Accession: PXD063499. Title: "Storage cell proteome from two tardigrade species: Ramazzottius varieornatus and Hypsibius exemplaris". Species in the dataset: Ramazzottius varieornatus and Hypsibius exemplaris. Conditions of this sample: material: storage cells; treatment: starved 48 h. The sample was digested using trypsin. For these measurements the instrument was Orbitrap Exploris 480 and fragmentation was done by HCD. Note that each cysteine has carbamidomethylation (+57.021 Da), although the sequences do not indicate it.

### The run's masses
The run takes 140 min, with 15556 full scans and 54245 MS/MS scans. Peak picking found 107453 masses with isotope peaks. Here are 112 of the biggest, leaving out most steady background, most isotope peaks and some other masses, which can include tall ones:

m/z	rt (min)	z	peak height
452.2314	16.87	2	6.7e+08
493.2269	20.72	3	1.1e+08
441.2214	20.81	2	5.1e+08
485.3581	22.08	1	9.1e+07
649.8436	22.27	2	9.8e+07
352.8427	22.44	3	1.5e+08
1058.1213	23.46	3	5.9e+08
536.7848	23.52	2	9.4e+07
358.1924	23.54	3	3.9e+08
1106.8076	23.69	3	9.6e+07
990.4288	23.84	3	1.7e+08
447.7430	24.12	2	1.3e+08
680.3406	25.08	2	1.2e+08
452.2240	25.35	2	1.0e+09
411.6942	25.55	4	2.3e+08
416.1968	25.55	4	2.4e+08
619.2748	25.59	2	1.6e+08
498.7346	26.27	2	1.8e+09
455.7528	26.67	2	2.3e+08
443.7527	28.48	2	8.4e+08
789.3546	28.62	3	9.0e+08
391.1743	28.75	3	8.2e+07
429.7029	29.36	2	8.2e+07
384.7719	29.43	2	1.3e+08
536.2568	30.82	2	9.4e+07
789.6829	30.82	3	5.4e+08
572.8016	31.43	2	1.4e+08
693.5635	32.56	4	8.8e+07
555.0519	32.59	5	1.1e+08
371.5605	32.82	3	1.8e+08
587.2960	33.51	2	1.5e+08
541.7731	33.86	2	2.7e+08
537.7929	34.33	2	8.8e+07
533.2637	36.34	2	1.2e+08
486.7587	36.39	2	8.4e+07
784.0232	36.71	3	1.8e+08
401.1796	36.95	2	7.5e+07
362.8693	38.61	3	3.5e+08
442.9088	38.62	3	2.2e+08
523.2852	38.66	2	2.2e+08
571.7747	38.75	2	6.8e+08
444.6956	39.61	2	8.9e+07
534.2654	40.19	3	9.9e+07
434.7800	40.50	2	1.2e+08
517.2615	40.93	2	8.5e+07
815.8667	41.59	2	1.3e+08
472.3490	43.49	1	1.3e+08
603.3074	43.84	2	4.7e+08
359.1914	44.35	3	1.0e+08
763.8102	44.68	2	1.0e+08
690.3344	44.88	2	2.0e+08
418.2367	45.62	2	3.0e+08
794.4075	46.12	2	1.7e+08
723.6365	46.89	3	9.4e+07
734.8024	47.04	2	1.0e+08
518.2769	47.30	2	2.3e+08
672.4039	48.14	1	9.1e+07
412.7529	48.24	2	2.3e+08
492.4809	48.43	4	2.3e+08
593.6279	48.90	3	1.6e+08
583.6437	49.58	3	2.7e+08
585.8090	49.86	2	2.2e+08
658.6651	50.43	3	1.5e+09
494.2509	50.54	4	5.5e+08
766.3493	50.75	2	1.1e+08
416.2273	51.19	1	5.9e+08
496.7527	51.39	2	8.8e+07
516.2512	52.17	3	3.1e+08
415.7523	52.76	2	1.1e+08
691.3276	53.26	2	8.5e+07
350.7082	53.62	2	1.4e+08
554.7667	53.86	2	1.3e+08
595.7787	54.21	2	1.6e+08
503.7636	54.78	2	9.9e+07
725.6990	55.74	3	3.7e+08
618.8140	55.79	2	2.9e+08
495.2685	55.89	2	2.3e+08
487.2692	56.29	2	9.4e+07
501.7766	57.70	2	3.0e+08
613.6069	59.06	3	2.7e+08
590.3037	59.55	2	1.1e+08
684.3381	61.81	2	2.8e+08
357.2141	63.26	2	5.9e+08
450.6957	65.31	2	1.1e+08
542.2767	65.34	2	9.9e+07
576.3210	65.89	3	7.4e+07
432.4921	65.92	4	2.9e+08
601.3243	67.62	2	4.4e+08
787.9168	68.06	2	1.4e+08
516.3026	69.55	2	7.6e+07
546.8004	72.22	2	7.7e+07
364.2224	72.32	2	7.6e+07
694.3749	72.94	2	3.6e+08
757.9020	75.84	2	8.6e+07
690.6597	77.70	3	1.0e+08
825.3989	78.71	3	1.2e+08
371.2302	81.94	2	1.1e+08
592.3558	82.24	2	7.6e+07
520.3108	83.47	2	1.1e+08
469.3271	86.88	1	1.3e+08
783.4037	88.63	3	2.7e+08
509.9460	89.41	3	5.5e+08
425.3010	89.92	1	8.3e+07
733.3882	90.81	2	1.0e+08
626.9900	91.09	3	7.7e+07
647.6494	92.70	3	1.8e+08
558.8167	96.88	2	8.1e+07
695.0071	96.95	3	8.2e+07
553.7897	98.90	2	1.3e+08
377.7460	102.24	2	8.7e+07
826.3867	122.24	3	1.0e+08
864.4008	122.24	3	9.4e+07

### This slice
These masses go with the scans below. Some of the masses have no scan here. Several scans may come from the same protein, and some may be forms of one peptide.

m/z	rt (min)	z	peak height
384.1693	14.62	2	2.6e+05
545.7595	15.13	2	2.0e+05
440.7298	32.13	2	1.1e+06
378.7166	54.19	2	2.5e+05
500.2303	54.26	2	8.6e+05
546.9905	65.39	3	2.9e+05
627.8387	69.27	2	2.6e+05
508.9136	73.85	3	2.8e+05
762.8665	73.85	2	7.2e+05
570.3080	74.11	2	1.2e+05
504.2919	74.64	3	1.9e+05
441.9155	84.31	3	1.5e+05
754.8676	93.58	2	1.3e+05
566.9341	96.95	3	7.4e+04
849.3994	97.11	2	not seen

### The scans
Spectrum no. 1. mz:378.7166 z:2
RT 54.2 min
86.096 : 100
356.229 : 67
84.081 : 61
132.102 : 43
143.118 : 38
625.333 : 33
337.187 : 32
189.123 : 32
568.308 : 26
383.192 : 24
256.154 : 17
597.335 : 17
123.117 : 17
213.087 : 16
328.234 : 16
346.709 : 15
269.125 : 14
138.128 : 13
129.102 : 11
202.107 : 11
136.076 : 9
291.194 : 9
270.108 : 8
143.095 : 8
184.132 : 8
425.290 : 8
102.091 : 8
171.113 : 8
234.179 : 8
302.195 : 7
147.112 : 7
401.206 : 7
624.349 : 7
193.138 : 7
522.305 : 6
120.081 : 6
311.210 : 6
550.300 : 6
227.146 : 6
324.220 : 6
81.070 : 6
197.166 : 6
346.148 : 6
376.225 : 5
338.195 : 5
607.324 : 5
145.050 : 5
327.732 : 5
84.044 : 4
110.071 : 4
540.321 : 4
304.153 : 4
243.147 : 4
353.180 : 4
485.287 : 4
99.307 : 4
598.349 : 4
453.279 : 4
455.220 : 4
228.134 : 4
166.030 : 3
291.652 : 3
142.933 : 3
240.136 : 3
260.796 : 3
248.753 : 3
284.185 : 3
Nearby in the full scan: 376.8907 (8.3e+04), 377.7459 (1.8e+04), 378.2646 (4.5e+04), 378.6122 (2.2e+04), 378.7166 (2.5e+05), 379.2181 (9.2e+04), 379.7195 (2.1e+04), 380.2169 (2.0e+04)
Peptide: KGGLPDGI, 85% / KGGLPDGL, 10%
Peak identities (best match): y1 at 132.102 | y2 at 189.123 | y3 at 304.153 | y4 at 401.206 | b3 at 243.147 | b4 at 356.229 | b5 at 453.279 | b5^2 at 227.146 | b6 at 568.308 | b7 at 625.333 | y2-H2O at 171.113 | y4-H2O at 383.192 | b6-H2O at 550.300 | b7-H2O at 607.324 | a4 at 328.234 | a5 at 425.290 | a7 at 597.335 | int. PD at 213.087 | int. GGL at 228.134 | int. PDG at 270.108 | immonium K-NH3 at 84.081 | immonium L/I at 86.096

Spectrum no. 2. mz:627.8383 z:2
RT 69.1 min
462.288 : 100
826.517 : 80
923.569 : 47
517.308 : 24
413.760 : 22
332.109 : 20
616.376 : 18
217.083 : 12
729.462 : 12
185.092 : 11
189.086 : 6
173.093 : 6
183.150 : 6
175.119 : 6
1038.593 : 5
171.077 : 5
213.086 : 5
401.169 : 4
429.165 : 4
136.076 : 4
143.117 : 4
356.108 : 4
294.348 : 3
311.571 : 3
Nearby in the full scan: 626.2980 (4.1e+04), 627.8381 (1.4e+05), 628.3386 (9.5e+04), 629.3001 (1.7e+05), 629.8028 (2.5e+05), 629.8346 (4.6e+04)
Peptide: TDDPPLVTQLR, 99%
Peak identities: y1 at 175.119 | y4 at 517.308 | y5 at 616.376 | y6 at 729.462 | y7 at 826.517 | y7^2 at 413.760 | y8 at 923.569 | y8^2 at 462.288 | y9 at 1038.593 | b2 at 217.083 | b3 at 332.109 | b4 at 429.165 | a2 at 189.086 | a4 at 401.169 | int. DP-CO at 185.092 | int. DP at 213.086

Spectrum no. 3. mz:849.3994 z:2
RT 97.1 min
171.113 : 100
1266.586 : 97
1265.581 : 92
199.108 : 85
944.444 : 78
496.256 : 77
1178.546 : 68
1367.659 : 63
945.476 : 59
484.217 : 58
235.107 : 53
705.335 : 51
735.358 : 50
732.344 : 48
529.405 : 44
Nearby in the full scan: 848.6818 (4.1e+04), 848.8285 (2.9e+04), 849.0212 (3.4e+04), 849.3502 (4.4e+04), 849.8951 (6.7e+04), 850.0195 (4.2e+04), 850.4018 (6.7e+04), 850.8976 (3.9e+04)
Peptide: YAPTSSFYDGIYWK, 90%
Peak identities: y3 at 496.256 | y7 at 944.444 | y9 at 1178.546 | y10 at 1265.581 | y12^2 at 732.344 | b2 at 235.107 | int. GI at 171.113 | int. PT at 199.108 | y10 M+1 at 1266.586

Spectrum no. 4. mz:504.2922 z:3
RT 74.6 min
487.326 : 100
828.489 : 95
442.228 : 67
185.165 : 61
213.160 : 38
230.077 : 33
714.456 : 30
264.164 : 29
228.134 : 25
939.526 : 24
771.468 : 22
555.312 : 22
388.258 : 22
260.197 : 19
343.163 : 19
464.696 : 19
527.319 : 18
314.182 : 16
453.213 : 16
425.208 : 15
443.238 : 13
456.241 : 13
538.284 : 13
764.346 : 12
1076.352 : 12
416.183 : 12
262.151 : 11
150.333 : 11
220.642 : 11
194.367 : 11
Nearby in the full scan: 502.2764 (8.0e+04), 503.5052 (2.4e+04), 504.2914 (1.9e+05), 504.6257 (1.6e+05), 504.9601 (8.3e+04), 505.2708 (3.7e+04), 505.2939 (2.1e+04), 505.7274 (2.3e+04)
Peptide: LVNDIQGGGGIVQLK, 99%
Peak identities: y2 at 260.197 | y3 at 388.258 | y4 at 487.326 | y7 at 714.456 | y8 at 771.468 | y9 at 828.489 | b2 at 213.160 | b4 at 442.228 | b5 at 555.312 | y10-NH3 at 939.526 | b4-NH3 at 425.208 | b5-NH3 at 538.284 | a2 at 185.165 | a5 at 527.319 | int. VQ at 228.134 | int. ND at 230.077 | int. NDI at 343.163

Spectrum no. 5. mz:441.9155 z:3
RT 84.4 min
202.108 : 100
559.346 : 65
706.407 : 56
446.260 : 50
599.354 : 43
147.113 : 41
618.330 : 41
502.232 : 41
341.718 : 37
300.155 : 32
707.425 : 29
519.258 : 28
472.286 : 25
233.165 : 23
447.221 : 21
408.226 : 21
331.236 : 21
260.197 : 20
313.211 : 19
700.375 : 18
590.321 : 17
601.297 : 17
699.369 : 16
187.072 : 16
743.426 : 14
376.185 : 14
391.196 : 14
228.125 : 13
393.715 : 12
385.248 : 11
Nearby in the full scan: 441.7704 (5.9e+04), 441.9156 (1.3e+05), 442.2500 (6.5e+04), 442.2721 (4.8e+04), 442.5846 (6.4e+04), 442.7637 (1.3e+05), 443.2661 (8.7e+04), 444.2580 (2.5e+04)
Peptide: KFDQVFIDALK, 99%
Peak identities: y1 at 147.113 | y2 at 260.197 | y3 at 331.236 | y4 at 446.260 | y5 at 559.346 | y6 at 706.407 | b3 at 391.196 | b4 at 519.258 | b5 at 618.330 | b4-NH3 at 502.232 | b5-NH3 at 601.297 | int. DA at 187.072 | int. IDA at 300.155 | int. FID at 376.185 | int. FIDA at 447.221

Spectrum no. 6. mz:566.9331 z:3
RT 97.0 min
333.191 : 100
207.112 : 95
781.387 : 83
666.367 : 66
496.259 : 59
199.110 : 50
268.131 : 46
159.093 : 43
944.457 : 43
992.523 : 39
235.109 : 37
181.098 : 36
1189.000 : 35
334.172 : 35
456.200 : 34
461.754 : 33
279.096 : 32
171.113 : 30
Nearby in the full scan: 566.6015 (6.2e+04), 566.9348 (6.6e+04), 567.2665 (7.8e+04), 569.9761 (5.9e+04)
Peptide: YAPTSSFYDGIYWK isolated at M+1, 90%
Peak identities: y2 at 333.191 | y3 at 496.259 | y5 at 666.367 | y6 at 781.387 | y7 at 944.457 | b2 at 235.109 | a2 at 207.112 | int. GI at 171.113 | int. PT-H2O at 181.098 | int. PT at 199.110 | immonium W at 159.093

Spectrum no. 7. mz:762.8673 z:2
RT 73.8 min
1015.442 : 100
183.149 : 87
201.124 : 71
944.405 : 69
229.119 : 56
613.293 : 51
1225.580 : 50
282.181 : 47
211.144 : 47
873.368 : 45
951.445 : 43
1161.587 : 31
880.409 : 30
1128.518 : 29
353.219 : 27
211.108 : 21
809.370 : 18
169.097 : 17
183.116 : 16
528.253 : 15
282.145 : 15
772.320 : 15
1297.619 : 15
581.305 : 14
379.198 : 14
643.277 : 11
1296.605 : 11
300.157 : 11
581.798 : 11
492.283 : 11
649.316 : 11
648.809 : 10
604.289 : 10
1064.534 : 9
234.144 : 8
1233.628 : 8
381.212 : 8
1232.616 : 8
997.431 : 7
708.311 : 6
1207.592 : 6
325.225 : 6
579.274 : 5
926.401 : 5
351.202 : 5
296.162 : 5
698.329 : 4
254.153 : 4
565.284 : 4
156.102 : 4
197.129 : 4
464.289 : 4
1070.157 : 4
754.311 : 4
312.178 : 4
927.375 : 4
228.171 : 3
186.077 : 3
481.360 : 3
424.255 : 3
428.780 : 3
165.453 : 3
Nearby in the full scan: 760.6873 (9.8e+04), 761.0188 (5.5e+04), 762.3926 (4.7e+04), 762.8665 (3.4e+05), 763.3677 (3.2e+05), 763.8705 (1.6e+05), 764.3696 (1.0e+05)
Peptide: EVAPLAATEDM[Oxidation]FSK, 99%
Peak identities: y2 at 234.144 | y3 at 381.212 | y4 at 528.253 | y5 at 643.277 | y6 at 772.320 | y7 at 873.368 | y8 at 944.405 | y9 at 1015.442 | y10 at 1128.518 | y11 at 1225.580 | y11^2 at 613.293 | y12 at 1296.605 | y12^2 at 648.809 | b2 at 229.119 | b3 at 300.157 | y6-H2O at 754.311 | y7-CH4SO at 809.370 | y8-CH4SO at 880.409 | y8-H2O at 926.401 | y8-NH3 at 927.375 | y9-CH4SO at 951.445 | y9-H2O at 997.431 | y10-CH4SO at 1064.534 | y11-CH4SO at 1161.587 | y11-H2O^2 at 604.289 | y12-CH4SO at 1232.616 | b2-H2O at 211.108 | b3-H2O at 282.145 | b4-H2O at 379.198 | b5-H2O at 492.283 | a2 at 201.124 | int. AP at 169.097 | int. PL-CO at 183.149 | int. PL at 211.144 | int. APL at 282.181 | int. APLA at 353.219 | y12^2 M+1 at 649.316 | y12-CH4SO M+1 at 1233.628 | y12 M+1 at 1297.619

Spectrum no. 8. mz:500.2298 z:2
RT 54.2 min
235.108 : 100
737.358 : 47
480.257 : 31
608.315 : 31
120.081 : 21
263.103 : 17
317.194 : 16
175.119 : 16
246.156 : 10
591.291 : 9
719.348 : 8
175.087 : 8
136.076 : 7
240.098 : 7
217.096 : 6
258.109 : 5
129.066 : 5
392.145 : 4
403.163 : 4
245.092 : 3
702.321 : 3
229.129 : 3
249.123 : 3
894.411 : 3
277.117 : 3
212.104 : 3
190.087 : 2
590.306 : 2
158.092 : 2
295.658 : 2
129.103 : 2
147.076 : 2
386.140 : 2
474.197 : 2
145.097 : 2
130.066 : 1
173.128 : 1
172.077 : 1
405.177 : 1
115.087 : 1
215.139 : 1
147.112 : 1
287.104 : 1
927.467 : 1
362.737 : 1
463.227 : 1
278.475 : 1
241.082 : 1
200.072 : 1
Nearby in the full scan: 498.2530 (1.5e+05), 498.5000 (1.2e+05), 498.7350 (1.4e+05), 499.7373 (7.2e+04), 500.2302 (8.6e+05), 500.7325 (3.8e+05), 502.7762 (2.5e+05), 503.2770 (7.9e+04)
Peptide: DFEQYAAR, 99%
Peak identities: y1 at 175.119 | y2 at 246.156 | y3 at 317.194 | y4 at 480.257 | y5 at 608.315 | y6 at 737.358 | b2 at 263.103 | b3 at 392.145 | y1-NH3 at 158.092 | y2-NH3 at 229.129 | y4-NH3 at 463.227 | y5-NH3 at 591.291 | y6-H2O at 719.348 | b2-H2O at 245.092 | a2 at 235.108 | int. EQ-H2O at 240.098 | int. FE-CO at 249.123 | int. EQ at 258.109 | int. FE at 277.117 | int. FEQ at 405.177 | immonium F at 120.081 | immonium Y at 136.076

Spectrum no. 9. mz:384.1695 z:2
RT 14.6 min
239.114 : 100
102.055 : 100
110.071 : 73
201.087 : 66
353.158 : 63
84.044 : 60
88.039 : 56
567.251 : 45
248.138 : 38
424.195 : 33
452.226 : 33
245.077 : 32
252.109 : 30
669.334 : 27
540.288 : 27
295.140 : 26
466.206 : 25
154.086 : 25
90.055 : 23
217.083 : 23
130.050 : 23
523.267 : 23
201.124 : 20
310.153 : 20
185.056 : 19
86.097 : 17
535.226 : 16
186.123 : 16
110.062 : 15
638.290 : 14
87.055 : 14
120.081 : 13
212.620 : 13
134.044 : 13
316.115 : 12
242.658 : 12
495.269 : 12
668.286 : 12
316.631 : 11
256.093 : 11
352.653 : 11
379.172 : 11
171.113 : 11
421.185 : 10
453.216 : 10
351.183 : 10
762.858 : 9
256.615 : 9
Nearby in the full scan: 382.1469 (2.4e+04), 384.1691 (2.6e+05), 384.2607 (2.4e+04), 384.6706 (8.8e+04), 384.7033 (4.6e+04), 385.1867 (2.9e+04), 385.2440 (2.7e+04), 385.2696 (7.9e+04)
Peptide: unidentified

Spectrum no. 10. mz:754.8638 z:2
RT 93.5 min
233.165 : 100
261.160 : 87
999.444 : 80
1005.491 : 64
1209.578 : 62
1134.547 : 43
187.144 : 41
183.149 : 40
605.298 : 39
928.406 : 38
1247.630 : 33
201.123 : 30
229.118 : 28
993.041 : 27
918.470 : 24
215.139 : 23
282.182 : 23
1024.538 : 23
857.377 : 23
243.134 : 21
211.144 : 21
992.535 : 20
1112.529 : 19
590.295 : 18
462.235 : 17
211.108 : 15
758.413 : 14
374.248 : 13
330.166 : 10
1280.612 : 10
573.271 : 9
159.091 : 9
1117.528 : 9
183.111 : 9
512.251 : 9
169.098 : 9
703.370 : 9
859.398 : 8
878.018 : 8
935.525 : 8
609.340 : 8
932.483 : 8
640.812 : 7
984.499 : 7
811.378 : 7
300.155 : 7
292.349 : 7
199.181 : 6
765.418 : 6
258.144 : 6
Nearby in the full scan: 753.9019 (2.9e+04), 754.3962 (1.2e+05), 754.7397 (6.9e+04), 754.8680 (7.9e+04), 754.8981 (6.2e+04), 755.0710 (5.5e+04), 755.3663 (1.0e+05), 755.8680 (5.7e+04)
Compared with scan 7, the neutral mass is about 16.01 Da lighter. Shared peaks include that scan's b2 and b3. Shifted by that mass: that scan's y4 to 512.251, y7 to 857.377, y8 to 928.406, y9 to 999.444, y10 to 1112.529.
Peptide: EVAPLAATEDMFSK, 90%
Peak identities: y4 at 512.251 | y7 at 857.377 | y8 at 928.406 | y9 at 999.444 | y10 at 1112.529 | y11 at 1209.578 | y11^2 at 605.298 | y12 at 1280.612 | y12^2 at 640.812 | b2 at 229.118 | b3 at 300.155 | b2-H2O at 211.108 | a2 at 201.123 | int. APL at 282.182

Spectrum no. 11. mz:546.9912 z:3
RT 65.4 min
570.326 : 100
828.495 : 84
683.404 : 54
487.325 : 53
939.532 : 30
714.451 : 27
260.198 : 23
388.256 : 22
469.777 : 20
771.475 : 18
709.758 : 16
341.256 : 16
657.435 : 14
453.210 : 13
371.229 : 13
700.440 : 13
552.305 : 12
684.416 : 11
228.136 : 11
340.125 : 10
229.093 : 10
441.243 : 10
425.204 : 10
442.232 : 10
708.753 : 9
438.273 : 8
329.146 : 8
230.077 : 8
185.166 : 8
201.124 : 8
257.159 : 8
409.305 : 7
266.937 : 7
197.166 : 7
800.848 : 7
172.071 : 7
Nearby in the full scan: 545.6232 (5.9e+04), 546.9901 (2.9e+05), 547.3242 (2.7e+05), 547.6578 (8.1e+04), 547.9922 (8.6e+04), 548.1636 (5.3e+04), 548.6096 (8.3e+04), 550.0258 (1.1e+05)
Compared with scan 4, the neutral mass is about 128.10 Da heavier. Shared peaks include that scan's y2, y3, y4, y7, y8 and y9. Moved by the same mass: that scan's b2 to 341.256 (b3 here), b4 to 570.326 (b5 here), b5 to 683.404 (b6 here).
Peptide: KLVNDIQGGGGIVQLK, 99%
Peak identities: y2 at 260.198 | y3 at 388.256 | y4 at 487.325 | y6 at 657.435 | y7 at 714.451 | y8 at 771.475 | y9 at 828.495 | b3 at 341.256 | b5 at 570.326 | b6 at 683.404 | y3-NH3 at 371.229 | y10-NH3 at 939.532 | b4-NH3 at 438.273 | int. GGG at 172.071 | int. VQ at 228.136 | int. GGGG at 229.093 | int. ND at 230.077 | int. VND at 329.146 | int. LVND at 442.232

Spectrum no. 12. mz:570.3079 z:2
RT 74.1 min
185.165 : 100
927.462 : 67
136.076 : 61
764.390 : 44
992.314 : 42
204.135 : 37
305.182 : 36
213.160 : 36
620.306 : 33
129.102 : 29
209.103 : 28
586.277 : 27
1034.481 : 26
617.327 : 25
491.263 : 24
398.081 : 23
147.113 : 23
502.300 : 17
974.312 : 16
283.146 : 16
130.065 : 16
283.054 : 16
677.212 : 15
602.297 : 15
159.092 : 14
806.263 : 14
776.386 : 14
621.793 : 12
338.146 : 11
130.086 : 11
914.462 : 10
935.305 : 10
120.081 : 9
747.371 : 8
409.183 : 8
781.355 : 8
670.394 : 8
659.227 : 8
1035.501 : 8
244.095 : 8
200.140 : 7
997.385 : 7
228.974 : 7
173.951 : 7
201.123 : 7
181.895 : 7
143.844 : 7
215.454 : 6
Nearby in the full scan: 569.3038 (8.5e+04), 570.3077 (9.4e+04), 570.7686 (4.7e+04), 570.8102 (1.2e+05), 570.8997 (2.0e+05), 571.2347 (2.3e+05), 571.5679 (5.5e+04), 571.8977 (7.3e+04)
Peptide: VLYFDQNLK, 90%
Peak identities: y1 at 147.113 | y4 at 502.300 | y5 at 617.327 | y6 at 764.390 | y7 at 927.462 | b2 at 213.160 | y1-H2O at 129.102 | y1-NH3 at 130.086 | y6-NH3 at 747.371 | b5-H2O at 620.306 | a2 at 185.165 | int. DQ at 244.095 | immonium F at 120.081 | immonium Y at 136.076

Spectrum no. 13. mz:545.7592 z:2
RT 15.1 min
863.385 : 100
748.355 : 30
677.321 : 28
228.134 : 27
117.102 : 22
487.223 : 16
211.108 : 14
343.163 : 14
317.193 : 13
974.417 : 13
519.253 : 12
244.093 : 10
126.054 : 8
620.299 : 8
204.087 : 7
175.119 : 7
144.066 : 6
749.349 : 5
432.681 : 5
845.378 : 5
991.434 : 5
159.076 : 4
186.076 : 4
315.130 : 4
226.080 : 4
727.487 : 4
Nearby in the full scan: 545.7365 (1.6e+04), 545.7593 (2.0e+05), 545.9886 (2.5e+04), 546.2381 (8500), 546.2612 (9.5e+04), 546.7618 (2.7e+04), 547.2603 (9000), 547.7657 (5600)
Peptide: VQDAGTSDAAR, 99%
Peak identities: y1 at 175.119 | y3 at 317.193 | y5 at 519.253 | y6 at 620.299 | y7 at 677.321 | y8 at 748.355 | y9 at 863.385 | b2 at 228.134 | b3 at 343.163 | y10-NH3 at 974.417 | y10-H2O^2 at 487.223 | b2-NH3 at 211.108 | int. GT at 159.076 | int. QD at 244.093 | int. QDA at 315.130

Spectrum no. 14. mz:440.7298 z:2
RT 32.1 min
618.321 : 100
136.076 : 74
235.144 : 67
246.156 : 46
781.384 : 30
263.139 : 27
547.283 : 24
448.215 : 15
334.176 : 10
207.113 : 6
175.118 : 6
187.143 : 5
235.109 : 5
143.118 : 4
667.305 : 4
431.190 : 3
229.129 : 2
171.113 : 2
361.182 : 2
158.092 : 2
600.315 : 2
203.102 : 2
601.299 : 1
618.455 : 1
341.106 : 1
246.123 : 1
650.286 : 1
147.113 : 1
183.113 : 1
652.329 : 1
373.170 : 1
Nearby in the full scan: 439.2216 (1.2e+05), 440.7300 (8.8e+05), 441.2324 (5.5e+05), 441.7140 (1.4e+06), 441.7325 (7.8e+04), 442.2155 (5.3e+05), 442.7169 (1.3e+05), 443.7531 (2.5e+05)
Peptide: VYAVSDAR, 99%
Peak identities: y1 at 175.118 | y2 at 246.156 | y3 at 361.182 | y4 at 448.215 | y5 at 547.283 | y6 at 618.321 | y7 at 781.384 | b2 at 263.139 | b3 at 334.176 | y1-NH3 at 158.092 | y2-NH3 at 229.129 | y4-NH3 at 431.190 | y6-H2O at 600.315 | y6-NH3 at 601.299 | a2 at 235.144 | int. AV-CO at 143.118 | int. AV at 171.113 | int. YA-CO at 207.113 | int. YA at 235.109 | int. AVSD at 373.170 | immonium Y at 136.076

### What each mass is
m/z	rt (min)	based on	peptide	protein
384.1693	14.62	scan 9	unlabelled	-
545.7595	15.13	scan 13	VQDAGTSDAAR	Gamma-glutamyltransferase (A0A1D1W5Y9)
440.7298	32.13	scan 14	VYAVSDAR	Gamma-glutamyltransferase (A0A1D1W5Y9)
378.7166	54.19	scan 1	KGGLPDGI	Gamma-glutamyltransferase (A0A1D1W5Y9)
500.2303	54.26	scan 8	DFEQYAAR	Gamma-glutamyltransferase (A0A1D1W5Y9)
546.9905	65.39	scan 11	KLVNDIQGGGGIVQLK	Gamma-glutamyltransferase (A0A1D1W5Y9)
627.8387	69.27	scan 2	TDDPPLVTQLR	Gamma-glutamyltransferase (A0A1D1W5Y9)
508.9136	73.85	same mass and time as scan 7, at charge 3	EVAPLAATEDM[Oxidation]FSK	Gamma-glutamyltransferase (A0A1D1W5Y9)
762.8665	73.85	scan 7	EVAPLAATEDM[Oxidation]FSK	Gamma-glutamyltransferase (A0A1D1W5Y9)
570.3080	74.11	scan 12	VLYFDQNLK	Gamma-glutamyltransferase (A0A1D1W5Y9)
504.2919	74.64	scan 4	LVNDIQGGGGIVQLK	Gamma-glutamyltransferase (A0A1D1W5Y9)
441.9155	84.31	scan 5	KFDQVFIDALK	Gamma-glutamyltransferase (A0A1D1W5Y9)
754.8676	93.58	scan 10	EVAPLAATEDMFSK	Gamma-glutamyltransferase (A0A1D1W5Y9)
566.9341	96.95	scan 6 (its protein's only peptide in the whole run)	YAPTSSFYDGIYWK isolated at M+1	Fibrinogen C-terminal domain-containing protein (A0A1D1UY50) (rests on one peptide)
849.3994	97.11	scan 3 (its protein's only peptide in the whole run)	YAPTSSFYDGIYWK	Fibrinogen C-terminal domain-containing protein (A0A1D1UY50) (rests on one peptide)

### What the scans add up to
- Scans 1, 2, 4, 5, 7, 8, 10, 11, 12, 13 and 14: 10 peptides of Gamma-glutamyltransferase (RvY_18492-1, A0A1D1W5Y9). These scans cover residues 195-208, 335-369, 447-457, 596-604, 626-636 and 668-683 of its 683 residues.